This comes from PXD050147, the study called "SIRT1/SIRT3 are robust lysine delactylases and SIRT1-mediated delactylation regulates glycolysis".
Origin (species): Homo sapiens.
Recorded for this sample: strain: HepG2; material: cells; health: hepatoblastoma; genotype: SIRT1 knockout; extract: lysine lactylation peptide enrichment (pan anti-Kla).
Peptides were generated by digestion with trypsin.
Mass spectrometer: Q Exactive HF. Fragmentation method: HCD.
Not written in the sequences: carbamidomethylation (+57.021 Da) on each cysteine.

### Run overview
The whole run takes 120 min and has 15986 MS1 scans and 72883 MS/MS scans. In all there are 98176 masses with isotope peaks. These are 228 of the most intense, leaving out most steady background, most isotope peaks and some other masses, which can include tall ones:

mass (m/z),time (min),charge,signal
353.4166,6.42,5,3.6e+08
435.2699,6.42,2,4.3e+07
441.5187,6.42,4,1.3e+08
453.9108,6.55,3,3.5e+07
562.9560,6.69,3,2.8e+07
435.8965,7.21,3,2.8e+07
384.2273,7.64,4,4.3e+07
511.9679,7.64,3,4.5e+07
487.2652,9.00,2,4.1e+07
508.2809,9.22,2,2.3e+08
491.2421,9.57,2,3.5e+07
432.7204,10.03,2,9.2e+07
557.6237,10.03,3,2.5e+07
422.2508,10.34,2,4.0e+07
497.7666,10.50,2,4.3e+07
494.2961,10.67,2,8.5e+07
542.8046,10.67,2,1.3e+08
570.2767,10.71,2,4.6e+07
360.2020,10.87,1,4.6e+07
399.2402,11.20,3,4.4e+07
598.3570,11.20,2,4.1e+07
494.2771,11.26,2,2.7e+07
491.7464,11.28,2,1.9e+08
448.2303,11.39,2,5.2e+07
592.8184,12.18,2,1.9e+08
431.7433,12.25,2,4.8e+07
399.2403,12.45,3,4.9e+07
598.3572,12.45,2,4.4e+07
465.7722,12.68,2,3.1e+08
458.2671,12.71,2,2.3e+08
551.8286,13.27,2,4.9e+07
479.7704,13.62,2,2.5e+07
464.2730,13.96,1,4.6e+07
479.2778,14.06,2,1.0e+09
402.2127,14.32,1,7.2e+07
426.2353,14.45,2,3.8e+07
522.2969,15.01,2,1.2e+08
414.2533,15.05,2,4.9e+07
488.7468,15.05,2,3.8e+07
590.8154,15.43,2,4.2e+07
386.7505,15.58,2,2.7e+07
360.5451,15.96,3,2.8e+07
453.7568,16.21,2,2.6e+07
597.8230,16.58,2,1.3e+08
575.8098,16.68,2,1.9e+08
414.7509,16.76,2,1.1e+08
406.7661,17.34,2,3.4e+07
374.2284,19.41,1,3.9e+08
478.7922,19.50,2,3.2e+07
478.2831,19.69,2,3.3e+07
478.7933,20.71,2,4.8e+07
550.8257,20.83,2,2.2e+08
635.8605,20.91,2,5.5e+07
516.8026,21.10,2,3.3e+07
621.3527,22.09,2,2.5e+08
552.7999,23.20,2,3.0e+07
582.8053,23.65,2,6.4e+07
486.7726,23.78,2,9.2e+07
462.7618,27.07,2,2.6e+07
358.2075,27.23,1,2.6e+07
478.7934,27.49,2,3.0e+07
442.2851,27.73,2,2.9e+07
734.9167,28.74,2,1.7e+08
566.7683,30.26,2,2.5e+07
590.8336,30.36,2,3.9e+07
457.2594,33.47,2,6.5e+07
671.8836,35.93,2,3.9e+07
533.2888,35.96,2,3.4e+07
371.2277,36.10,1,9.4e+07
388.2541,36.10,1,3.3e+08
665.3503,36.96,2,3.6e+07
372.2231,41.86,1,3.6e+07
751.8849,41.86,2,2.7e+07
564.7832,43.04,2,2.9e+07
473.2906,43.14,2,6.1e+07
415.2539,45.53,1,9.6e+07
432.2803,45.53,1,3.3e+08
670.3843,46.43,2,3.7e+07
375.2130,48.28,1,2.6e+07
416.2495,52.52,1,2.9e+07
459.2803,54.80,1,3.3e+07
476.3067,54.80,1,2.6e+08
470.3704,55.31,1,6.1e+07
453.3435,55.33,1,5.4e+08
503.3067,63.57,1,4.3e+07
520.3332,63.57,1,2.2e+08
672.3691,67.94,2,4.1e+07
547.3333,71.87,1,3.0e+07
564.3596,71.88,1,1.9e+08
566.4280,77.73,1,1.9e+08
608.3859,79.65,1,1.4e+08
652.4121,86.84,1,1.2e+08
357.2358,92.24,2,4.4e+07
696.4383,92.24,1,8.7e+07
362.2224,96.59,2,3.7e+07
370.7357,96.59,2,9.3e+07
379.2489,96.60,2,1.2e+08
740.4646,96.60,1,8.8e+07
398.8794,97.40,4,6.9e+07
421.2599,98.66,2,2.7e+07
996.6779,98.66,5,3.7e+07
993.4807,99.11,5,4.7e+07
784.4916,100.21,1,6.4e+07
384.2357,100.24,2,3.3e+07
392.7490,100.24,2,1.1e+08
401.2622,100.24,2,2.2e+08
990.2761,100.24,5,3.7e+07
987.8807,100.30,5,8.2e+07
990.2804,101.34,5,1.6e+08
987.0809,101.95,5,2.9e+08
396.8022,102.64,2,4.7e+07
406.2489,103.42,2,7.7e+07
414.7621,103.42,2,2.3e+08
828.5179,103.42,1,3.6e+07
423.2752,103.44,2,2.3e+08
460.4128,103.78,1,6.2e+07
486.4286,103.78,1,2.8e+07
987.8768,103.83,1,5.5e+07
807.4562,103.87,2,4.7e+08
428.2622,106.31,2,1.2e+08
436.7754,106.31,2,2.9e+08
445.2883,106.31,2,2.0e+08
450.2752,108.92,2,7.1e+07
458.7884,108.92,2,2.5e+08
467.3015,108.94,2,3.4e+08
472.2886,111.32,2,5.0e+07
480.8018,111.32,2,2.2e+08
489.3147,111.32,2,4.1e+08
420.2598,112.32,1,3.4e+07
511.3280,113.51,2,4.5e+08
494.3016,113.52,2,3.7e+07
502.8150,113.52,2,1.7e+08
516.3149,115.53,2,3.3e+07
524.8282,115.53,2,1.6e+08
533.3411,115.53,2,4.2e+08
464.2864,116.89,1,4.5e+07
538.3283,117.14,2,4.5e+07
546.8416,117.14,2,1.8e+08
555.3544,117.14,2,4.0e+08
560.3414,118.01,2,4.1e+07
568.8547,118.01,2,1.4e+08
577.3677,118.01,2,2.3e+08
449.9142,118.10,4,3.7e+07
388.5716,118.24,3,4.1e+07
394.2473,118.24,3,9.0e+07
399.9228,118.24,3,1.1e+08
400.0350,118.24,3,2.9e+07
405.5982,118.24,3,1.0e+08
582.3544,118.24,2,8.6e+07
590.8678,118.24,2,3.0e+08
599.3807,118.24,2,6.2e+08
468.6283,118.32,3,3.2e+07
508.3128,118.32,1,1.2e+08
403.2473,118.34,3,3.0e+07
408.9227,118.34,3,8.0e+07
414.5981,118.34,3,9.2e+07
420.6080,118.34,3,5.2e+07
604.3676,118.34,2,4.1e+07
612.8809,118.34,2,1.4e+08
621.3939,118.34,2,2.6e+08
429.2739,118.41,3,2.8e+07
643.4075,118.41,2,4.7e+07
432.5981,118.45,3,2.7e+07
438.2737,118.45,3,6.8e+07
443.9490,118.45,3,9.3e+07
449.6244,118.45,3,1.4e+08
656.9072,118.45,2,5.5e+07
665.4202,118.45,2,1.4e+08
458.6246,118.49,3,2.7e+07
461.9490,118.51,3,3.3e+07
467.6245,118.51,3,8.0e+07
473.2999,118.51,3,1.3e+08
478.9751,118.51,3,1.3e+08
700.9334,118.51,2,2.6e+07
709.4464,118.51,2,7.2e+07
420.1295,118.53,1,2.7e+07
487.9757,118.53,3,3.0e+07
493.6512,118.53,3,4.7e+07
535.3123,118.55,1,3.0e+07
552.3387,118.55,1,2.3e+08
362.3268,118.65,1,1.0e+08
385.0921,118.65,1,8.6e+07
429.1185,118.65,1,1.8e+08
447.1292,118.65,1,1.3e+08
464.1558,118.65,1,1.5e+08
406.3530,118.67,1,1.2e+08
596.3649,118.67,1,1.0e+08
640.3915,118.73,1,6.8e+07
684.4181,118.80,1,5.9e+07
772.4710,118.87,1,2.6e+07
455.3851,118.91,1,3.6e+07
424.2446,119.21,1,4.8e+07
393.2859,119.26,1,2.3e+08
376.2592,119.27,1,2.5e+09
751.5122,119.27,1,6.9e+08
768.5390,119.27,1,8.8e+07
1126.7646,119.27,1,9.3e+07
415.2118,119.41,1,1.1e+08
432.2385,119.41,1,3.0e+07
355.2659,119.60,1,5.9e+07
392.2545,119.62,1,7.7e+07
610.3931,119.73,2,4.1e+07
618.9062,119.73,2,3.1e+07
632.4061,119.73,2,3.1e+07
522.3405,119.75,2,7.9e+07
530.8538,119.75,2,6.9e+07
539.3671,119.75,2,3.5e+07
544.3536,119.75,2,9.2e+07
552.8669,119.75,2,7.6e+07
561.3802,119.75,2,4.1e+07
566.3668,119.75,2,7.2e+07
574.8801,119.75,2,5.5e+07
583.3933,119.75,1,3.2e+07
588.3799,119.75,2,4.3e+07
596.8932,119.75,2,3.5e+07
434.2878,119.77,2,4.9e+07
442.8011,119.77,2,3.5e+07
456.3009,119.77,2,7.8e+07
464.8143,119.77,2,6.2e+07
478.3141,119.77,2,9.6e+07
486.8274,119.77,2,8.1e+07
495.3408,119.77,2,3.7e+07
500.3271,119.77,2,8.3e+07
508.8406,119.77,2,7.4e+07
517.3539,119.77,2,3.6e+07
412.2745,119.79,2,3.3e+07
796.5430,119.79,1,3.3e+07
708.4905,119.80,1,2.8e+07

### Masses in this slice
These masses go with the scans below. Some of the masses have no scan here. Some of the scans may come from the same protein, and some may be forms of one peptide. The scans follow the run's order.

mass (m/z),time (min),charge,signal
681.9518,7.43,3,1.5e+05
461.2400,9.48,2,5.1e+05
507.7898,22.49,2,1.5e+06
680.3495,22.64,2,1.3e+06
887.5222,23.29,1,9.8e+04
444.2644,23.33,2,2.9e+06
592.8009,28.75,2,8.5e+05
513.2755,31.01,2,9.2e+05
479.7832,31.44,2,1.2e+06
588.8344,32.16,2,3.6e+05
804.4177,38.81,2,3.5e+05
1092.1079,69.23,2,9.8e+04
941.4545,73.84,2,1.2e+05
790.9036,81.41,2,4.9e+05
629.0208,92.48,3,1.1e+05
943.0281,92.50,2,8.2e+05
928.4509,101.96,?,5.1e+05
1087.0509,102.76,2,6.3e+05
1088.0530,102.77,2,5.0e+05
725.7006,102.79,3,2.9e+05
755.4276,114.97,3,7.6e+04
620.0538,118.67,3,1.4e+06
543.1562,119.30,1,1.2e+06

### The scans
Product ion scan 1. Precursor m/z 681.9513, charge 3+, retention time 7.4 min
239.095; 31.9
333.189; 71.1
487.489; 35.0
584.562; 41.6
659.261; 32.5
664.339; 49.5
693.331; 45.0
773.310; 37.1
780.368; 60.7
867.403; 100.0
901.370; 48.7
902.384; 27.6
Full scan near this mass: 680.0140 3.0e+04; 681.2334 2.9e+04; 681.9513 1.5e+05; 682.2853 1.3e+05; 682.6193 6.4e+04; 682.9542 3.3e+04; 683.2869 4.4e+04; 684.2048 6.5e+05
Match: ERDEENQEM(+15.99)SSCK(+72.02)SAR
Confidence in the match: toss-up, 40%
Runners-up: n/a
Annotation: [(867.403, "y7"), (333.189, "y3"), (780.368, "y6"), (901.370, "b7"), (693.331, "y5"), (773.310, "b6"), (659.261, "b5")]

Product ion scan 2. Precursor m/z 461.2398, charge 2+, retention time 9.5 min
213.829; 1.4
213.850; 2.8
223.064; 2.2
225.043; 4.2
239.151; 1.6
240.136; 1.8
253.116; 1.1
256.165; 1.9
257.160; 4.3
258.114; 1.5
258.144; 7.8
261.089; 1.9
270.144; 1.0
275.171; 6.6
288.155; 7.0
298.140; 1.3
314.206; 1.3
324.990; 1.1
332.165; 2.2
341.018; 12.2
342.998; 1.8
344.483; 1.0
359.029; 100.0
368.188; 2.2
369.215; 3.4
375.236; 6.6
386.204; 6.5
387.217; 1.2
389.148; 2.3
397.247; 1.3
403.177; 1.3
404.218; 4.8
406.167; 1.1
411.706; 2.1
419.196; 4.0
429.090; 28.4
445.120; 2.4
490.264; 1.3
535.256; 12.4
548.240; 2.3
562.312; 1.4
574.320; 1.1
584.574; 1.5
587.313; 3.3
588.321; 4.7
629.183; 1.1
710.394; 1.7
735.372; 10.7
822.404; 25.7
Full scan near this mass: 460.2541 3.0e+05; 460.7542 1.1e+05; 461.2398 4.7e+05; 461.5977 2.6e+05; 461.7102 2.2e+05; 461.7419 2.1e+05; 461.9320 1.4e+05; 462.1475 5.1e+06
Match: VSK(+72.02)MEQK
Confidence in the match: very likely, 90%
Runners-up: n/a
Annotation: [(822.404, "y6"), (535.256, "y4"), (735.372, "y5"), (258.144, "y2-NH3"), (275.171, "y2"), (386.204, "y3-H2O"), (404.218, "y3"), (257.160, "y2-H2O"), (419.196, "internal-SK(+72.02)M"), (369.215, "b3-H2O"), (548.240, "internal-SK(+72.02)ME"), (389.148, "internal-MEQ"), (368.188, "y5++"), (411.706, "y6++")]

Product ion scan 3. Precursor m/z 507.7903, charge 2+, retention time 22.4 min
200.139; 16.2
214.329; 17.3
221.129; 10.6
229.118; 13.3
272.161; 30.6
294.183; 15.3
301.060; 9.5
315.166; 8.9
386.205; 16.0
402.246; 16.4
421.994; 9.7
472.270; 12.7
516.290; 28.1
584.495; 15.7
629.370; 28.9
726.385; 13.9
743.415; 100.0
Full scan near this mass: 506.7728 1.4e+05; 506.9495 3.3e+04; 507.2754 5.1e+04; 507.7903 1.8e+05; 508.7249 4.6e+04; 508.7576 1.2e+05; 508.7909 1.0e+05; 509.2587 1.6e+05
Match: AK(+72.02)NLNGGLR
Confidence in the match: likely, 75%
Runners-up: n/a
Annotation: [(743.415, "y7"), (272.161, "b2"), (629.370, "y6"), (516.290, "y5"), (402.246, "y4"), (386.205, "b3"), (726.385, "y7-NH3"), (472.270, "y8++"), (315.166, "internal-K(+72.02)N")]

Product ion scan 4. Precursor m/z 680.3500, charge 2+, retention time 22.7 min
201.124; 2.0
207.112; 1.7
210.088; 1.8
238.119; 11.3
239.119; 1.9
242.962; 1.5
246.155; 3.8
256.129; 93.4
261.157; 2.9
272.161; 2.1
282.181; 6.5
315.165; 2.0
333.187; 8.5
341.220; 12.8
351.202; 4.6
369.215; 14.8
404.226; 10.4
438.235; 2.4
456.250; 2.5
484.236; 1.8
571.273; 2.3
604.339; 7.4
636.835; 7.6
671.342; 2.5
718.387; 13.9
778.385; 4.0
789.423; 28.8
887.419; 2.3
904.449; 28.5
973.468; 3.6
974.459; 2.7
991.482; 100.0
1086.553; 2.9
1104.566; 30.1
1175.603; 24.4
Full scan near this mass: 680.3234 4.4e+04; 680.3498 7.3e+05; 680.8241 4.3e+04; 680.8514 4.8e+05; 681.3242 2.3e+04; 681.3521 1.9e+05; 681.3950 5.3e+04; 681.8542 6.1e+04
Match: SPALSDANK(+72.02)ASAR
Confidence in the match: likely, 75%
Runners-up: n/a
Annotation: [(991.482, "y9"), (256.129, "b3"), (1104.566, "y10"), (789.423, "y7"), (904.449, "y8"), (1175.603, "y11"), (369.215, "b4"), (718.387, "y6"), (341.220, "a4"), (238.119, "b3-H2O"), (404.226, "y4"), (333.187, "y3"), (636.835, "y12++"), (604.339, "y5"), (282.181, "internal-PAL"), (351.202, "b4-H2O"), (246.155, "y2"), (973.468, "y9-H2O"), (1086.553, "y10-H2O"), (974.459, "y9-NH3"), (671.342, "parent-H2O++"), (456.250, "b5"), (438.235, "b5-H2O"), (887.419, "y8-NH3"), (571.273, "b6"), (272.161, "internal-K(+72.02)A"), (201.124, "internal-LS"), (315.165, "internal-NK(+72.02)")]

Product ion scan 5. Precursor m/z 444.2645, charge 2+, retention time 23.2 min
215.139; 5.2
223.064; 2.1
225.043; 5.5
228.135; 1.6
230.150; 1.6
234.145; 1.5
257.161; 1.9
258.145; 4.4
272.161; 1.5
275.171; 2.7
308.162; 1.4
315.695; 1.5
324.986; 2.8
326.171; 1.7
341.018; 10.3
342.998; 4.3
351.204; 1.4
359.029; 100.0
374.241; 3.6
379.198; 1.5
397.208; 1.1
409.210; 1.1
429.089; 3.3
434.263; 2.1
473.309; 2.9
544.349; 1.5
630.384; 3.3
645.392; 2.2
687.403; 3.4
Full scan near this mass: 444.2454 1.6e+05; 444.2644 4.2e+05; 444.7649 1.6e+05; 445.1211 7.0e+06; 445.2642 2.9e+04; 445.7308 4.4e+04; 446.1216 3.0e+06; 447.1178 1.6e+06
Match: ELTAVVQK
Confidence in the match: very likely, 90%
Runners-up: n/a
Annotation: [(215.139, "a2"), (258.145, "y2-NH3"), (374.241, "y3"), (473.309, "y4"), (275.171, "y2"), (645.392, "y6"), (257.161, "y2-H2O"), (326.171, "b3-H2O"), (544.349, "y5"), (397.208, "b4-H2O")]

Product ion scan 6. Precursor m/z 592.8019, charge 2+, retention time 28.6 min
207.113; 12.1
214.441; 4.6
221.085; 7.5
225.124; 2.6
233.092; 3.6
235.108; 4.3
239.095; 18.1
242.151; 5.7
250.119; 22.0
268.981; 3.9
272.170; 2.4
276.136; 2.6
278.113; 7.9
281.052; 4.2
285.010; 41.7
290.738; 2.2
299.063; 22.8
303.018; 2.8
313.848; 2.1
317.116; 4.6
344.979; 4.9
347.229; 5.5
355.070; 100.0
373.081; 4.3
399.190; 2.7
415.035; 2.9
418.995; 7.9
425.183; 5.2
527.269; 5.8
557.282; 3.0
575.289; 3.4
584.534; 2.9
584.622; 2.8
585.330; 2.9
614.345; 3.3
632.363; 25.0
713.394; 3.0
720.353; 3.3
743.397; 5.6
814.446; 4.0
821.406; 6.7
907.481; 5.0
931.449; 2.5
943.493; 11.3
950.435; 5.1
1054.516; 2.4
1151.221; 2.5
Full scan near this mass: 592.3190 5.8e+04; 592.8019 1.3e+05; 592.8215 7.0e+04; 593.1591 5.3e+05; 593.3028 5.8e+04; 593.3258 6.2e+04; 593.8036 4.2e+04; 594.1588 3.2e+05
Match: NYFQPSTK(+72.02)K
Confidence in the match: likely, 75%
Runners-up: NYFQPSTKK(+72.02), long shot, 10%
Annotation (first sequence): [(632.363, "y5"), (250.119, "a2"), (278.113, "b2"), (527.269, "y8-NH3++"), (743.397, "y6-NH3"), (347.229, "y2"), (425.183, "b3"), (907.481, "y7"), (614.345, "y5-H2O")]

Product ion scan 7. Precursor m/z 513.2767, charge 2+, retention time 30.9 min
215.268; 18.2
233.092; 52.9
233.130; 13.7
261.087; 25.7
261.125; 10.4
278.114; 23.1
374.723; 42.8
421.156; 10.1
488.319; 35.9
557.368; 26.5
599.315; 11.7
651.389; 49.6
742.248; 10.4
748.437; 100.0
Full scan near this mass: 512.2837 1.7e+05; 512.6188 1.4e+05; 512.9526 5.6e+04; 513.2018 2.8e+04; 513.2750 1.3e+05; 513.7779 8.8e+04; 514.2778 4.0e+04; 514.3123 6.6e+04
Match: YNPYLK(+72.02)R
Confidence in the match: very likely, 90%
Runners-up: n/a
Annotation: [(748.437, "y5"), (651.389, "y4"), (374.723, "y5++"), (488.319, "y3"), (261.087, "b2-NH3"), (278.114, "b2"), (233.130, "internal-PY-CO"), (261.125, "internal-PY")]

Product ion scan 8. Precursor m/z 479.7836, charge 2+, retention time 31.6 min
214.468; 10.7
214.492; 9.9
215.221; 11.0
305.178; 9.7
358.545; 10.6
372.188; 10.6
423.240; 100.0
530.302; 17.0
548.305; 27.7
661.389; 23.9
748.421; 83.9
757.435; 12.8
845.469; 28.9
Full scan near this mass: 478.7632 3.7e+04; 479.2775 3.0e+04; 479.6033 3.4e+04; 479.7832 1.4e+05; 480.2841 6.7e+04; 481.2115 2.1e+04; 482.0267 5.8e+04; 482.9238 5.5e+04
Match: LPSINK(+72.02)SK
Confidence in the match: likely, 75%
Runners-up: LPSINKSK(+72.02), long shot, 15%
Annotation (first sequence): [(423.240, "y7++"), (748.421, "y6"), (845.469, "y7"), (548.305, "y4"), (661.389, "y5")]

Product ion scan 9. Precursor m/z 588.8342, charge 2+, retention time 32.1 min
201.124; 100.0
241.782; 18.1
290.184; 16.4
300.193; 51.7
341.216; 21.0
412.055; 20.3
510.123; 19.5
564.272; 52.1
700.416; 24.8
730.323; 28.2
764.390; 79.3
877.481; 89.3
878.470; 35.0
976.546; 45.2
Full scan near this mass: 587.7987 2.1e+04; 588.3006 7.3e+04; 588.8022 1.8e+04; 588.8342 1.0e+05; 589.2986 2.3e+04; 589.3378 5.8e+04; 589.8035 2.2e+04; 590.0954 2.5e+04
Match: SLVIK(+72.02)NSTSR
Confidence in the match: toss-up, 40%
Runners-up: n/a
Annotation: [(201.124, "b2"), (877.481, "y7"), (764.390, "y6"), (564.272, "y5"), (300.193, "b3"), (976.546, "y8")]

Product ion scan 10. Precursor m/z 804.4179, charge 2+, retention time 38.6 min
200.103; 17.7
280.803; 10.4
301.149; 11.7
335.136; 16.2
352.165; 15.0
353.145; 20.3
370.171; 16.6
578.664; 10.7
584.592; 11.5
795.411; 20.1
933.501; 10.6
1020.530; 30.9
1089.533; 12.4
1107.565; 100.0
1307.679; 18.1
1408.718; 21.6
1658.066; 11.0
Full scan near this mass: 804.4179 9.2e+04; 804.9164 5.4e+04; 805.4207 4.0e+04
Match: QATSISSETK(+72.02)NTLR
Confidence in the match: toss-up, 40%
Runners-up: n/a
Annotation: [(1107.565, "y9"), (1020.530, "y8"), (1408.718, "y12"), (795.411, "parent-H2O++"), (1307.679, "y11"), (200.103, "b2"), (370.171, "b4-H2O"), (301.149, "b3"), (933.501, "y7")]

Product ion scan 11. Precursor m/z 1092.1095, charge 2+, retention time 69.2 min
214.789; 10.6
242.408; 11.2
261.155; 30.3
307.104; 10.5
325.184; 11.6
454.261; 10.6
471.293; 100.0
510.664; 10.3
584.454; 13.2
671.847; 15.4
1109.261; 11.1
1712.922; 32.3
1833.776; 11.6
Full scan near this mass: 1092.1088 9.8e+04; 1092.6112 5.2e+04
Match: KGPVSLSK(+72.02)SNSNAVSAIPINK
Confidence in the match: long shot, 15%
Runners-up: K(+72.02)GPVSLSKSNSNAVSAIPINK, long shot, 10%
Annotation (first sequence): [(471.293, "y4"), (1712.922, "b17"), (261.155, "y2"), (671.847, "b13++"), (325.184, "internal-PIN"), (454.261, "y4-NH3")]

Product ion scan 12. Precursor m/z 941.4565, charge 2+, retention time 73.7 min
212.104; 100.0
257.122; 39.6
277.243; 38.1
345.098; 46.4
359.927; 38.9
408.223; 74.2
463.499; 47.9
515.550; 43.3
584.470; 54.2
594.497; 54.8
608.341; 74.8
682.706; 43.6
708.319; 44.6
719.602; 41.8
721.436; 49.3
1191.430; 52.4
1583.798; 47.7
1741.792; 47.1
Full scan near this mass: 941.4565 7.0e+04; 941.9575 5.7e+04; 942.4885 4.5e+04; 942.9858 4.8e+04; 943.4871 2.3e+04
Match: NPSGINDDYGQLK(+72.02)NFK
Confidence in the match: toss-up, 40%
Runners-up: n/a
Annotation: [(212.104, "b2"), (608.341, "y4"), (408.223, "y3"), (721.436, "y5"), (1583.798, "y13")]

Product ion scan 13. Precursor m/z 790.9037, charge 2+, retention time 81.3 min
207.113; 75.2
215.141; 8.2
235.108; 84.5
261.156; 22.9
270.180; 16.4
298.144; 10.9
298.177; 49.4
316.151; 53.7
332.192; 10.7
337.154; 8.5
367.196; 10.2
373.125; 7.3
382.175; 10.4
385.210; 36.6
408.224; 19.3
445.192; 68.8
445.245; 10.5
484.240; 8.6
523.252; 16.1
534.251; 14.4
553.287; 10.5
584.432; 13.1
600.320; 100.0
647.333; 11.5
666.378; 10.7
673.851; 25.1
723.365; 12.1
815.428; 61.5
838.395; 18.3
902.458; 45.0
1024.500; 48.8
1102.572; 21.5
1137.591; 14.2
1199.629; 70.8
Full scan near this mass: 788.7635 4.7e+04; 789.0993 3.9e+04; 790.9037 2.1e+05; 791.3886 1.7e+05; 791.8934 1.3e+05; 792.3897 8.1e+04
Match: SFFPK(+72.02)SPALSDANK
Confidence in the match: very likely, 90%
Runners-up: n/a
Annotation: [(600.320, "y11++"), (235.108, "b2"), (207.113, "a2"), (1199.629, "y11"), (815.428, "y8"), (316.151, "internal-LSD"), (298.177, "internal-PK(+72.02)"), (902.458, "y9"), (385.210, "internal-PK(+72.02)S"), (673.851, "y12++"), (261.156, "y2"), (1102.572, "y10"), (270.180, "internal-PK(+72.02)-CO"), (534.251, "y5"), (647.333, "y6"), (332.192, "y3"), (666.378, "internal-PK(+72.02)SPAL"), (445.245, "internal-FPK(+72.02)"), (382.175, "b3"), (367.196, "internal-PK(+72.02)S-H2O"), (484.240, "internal-PALSD")]

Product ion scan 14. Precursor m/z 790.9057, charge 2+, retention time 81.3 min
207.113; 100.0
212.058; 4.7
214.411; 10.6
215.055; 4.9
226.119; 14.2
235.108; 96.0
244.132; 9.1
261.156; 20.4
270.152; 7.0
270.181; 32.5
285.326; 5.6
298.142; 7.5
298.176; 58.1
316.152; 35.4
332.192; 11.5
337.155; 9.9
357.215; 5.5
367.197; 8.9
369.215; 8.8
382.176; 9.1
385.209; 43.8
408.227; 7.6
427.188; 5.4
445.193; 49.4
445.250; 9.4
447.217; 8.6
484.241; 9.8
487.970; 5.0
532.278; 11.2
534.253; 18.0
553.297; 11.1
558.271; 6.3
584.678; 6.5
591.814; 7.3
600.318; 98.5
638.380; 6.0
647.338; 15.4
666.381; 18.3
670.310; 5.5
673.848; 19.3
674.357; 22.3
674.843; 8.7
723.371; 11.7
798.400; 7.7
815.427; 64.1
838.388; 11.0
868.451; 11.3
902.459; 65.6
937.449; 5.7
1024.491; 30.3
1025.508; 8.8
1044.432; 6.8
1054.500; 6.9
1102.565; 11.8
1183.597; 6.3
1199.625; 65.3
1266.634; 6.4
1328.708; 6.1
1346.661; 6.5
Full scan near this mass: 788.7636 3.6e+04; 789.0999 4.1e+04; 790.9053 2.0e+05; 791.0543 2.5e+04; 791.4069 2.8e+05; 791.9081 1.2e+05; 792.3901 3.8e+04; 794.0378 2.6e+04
Same precursor as scan 13 and at about the same time. Shared peaks include that scan's y5, y6, y8, y9, y10, y11, y11++ and y12++.
Match: SFFPK(+72.02)SPALSDANK
Confidence in the match: very likely, 90%
Runners-up: n/a
Annotation: [(207.113, "a2"), (600.318, "y11++"), (235.108, "b2"), (902.459, "y9"), (1199.625, "y11"), (815.427, "y8"), (298.176, "internal-PK(+72.02)"), (385.209, "internal-PK(+72.02)S"), (316.152, "internal-LSD"), (270.181, "internal-PK(+72.02)-CO"), (261.156, "y2"), (673.848, "y12++"), (666.381, "internal-PK(+72.02)SPAL"), (534.253, "y5"), (647.338, "y6"), (1102.565, "y10"), (332.192, "y3"), (532.278, "internal-FPK(+72.02)S"), (553.297, "internal-PK(+72.02)SPA"), (484.241, "internal-PALSD"), (244.132, "y2-NH3"), (382.176, "b3"), (367.197, "internal-PK(+72.02)S-H2O"), (369.215, "internal-SPAL"), (447.217, "y4"), (798.400, "y8-NH3"), (298.142, "internal-LSD-H2O")]

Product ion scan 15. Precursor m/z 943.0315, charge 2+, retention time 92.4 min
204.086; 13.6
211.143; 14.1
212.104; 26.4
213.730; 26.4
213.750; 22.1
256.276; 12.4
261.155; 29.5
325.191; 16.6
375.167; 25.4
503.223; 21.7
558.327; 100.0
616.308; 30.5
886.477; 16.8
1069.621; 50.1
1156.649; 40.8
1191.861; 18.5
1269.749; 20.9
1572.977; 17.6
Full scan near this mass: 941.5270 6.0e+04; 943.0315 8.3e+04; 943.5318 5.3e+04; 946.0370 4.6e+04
Match: IPNYQLSPTK(+72.02)LPSINK
Confidence in the match: very likely, 85%
Runners-up: n/a
Annotation: [(558.327, "y5"), (1069.621, "y9"), (1156.649, "y10"), (616.308, "b5"), (261.155, "y2"), (212.104, "internal-PN"), (375.167, "internal-PNY"), (503.223, "internal-PNYQ"), (1269.749, "y11"), (886.477, "y15++"), (325.191, "b3"), (211.143, "b2")]

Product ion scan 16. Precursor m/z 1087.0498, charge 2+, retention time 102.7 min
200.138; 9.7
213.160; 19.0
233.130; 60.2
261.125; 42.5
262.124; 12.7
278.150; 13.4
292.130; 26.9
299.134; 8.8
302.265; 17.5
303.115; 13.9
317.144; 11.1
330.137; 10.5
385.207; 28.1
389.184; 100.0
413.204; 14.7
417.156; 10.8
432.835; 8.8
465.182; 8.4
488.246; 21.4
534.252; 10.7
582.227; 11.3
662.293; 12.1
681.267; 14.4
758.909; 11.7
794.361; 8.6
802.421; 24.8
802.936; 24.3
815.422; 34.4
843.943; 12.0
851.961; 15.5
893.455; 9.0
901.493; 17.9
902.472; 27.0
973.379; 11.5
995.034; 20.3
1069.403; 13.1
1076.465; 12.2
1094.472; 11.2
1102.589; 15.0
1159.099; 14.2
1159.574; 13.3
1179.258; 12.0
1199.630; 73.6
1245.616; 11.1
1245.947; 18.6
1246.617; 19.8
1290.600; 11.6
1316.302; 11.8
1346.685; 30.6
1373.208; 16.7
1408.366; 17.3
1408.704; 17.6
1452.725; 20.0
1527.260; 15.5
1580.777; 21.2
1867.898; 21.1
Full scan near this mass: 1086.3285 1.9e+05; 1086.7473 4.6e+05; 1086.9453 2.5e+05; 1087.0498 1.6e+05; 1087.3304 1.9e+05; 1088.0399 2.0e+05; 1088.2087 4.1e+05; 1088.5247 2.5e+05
Match: QSTLYSFFPK(+72.02)SPALSDANK
Confidence in the match: toss-up, 40%
Runners-up: n/a
Annotation: [(1199.630, "y11"), (815.422, "y8"), (1346.685, "y12"), (385.207, "internal-PK(+72.02)S"), (902.472, "y9"), (1580.777, "y14"), (1102.589, "y10"), (413.204, "b4-NH3"), (317.144, "b3"), (534.252, "y5"), (299.134, "b3-H2O")]

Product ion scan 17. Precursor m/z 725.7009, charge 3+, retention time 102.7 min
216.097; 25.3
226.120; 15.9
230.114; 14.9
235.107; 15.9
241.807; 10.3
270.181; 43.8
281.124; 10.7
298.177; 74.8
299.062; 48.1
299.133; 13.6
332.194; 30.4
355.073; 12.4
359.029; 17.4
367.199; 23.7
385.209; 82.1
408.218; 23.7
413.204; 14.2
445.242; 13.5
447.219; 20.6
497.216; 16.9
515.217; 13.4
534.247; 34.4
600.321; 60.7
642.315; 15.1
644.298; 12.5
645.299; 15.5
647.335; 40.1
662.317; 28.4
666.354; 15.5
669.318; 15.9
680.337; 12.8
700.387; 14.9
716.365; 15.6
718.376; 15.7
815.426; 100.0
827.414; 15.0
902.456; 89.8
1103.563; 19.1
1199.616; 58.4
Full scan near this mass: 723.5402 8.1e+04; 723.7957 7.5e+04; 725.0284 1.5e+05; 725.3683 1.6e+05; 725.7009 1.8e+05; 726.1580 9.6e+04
Match: QSTLYSFFPK(+72.02)SPALSDANK as its M+2 isotope
Confidence in the match: very likely, 90%
Runners-up: n/a
Annotation: [(815.426, "y8"), (902.456, "y9"), (385.209, "internal-PK(+72.02)S"), (298.177, "internal-PK(+72.02)"), (600.321, "y11++"), (1199.616, "y11"), (270.181, "internal-PK(+72.02)-CO"), (647.335, "y6"), (534.247, "y5"), (332.194, "y3"), (662.317, "b6-H2O"), (216.097, "b2"), (408.218, "y8++"), (367.199, "internal-PK(+72.02)S-H2O"), (447.219, "y4"), (235.107, "internal-SF"), (718.376, "y7"), (413.204, "b4-NH3"), (299.133, "b3-H2O"), (445.242, "internal-FPK(+72.02)"), (680.337, "b6")]

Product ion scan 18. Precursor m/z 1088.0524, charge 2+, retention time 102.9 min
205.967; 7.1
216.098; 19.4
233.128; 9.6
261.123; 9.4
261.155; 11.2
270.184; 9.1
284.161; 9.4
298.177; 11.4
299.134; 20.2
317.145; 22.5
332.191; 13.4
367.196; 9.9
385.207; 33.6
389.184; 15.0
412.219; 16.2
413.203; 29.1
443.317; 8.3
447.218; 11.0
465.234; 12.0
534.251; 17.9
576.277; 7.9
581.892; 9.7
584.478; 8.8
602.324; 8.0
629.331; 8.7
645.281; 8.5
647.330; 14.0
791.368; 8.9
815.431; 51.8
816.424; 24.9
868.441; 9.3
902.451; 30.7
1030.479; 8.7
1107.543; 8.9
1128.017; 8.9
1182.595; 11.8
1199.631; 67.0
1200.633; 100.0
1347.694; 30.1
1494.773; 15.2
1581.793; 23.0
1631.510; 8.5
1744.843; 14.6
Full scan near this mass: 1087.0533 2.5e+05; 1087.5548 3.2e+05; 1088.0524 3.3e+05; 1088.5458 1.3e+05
Match: QSTLYSFFPK(+72.02)SPALSDANK as its M+2 isotope
Confidence in the match: very likely, 90%
Runners-up: n/a
Annotation: [(1200.633, "y11 iso1"), (1199.631, "y11"), (815.431, "y8"), (385.207, "internal-PK(+72.02)S"), (902.451, "y9"), (413.203, "b4-NH3"), (317.145, "b3"), (299.134, "b3-H2O"), (216.098, "b2"), (534.251, "y5"), (412.219, "b4-H2O"), (647.330, "y6"), (332.191, "y3"), (465.234, "internal-STLY"), (1182.595, "y11-NH3"), (298.177, "internal-PK(+72.02)"), (261.155, "y2"), (447.218, "y4"), (367.196, "internal-PK(+72.02)S-H2O"), (629.331, "y6-H2O")]

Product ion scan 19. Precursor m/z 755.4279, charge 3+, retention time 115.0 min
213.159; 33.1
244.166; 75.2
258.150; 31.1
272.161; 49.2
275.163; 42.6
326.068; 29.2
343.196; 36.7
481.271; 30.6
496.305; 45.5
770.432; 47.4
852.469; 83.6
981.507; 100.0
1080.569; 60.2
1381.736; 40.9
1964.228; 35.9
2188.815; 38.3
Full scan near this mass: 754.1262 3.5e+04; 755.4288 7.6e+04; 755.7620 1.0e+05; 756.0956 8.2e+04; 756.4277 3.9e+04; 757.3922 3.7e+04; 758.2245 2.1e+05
Match: K(+72.02)AANVTLLTSLVEGEAVHLAR
Confidence in the match: toss-up, 40%
Runners-up: n/a
Annotation: [(981.507, "y9"), (852.469, "y8"), (244.166, "a2"), (1080.569, "y10"), (272.161, "b2"), (770.432, "b7"), (496.305, "y4"), (1381.736, "y13"), (343.196, "b3"), (213.159, "internal-LV")]

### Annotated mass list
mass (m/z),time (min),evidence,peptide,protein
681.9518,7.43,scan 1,ERDEENQEM(+15.99)SSCK(+72.02)SAR (only a guess),"NBN, if the peptide is right"
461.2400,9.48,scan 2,VSK(+72.02)MEQK,NBN
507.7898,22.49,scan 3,AK(+72.02)NLNGGLR (uncertain),"MSH6, if the peptide is right"
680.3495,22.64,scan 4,SPALSDANK(+72.02)ASAR (uncertain),"MSH6, if the peptide is right"
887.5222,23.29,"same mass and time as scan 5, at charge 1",ELTAVVQK,-
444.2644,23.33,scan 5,ELTAVVQK,-
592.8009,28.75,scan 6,NYFQPSTK(+72.02)K (site uncertain),NBN
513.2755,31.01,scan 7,YNPYLK(+72.02)R,NBN
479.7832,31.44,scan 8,LPSINK(+72.02)SK (site uncertain),NBN
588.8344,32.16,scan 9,SLVIK(+72.02)NSTSR (only a guess),"NBN, if the peptide is right"
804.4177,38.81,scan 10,QATSISSETK(+72.02)NTLR (only a guess),"MSH6, if the peptide is right"
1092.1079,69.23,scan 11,KGPVSLSK(+72.02)SNSNAVSAIPINK (only a guess),"TFAP2A, if the peptide is right"
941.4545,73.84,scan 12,NPSGINDDYGQLK(+72.02)NFK (only a guess),"NBN, if the peptide is right"
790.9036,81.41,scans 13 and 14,SFFPK(+72.02)SPALSDANK,MSH6
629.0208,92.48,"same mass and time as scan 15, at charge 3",IPNYQLSPTK(+72.02)LPSINK,NBN
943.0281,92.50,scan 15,IPNYQLSPTK(+72.02)LPSINK,NBN
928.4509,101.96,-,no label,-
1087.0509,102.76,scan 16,QSTLYSFFPK(+72.02)SPALSDANK (only a guess),"MSH6, if the peptide is right"
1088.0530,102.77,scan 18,QSTLYSFFPK(+72.02)SPALSDANK as its M+2 isotope,MSH6
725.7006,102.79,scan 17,QSTLYSFFPK(+72.02)SPALSDANK as its M+2 isotope,MSH6
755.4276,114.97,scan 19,K(+72.02)AANVTLLTSLVEGEAVHLAR (only a guess),"TFAP2A (or a close relative), if the peptide is right"
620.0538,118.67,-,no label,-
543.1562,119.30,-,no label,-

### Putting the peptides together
- Scans 2, 6, 7, 8 and 15: 5 peptides of Nibrin (NBN, O60934). These scans cover residues 386-392, 426-443, 457-465 and 746-752 of its 754 residues. Scans 1, 9 and 12 may belong here too.
- Scans 13, 14, 17 and 18: 2 peptides of DNA mismatch repair protein Msh6 (MSH6, P52701). These scans cover residues 4-22 of its 1360 residues. Scans 3, 4, 10 and 16 may belong here too.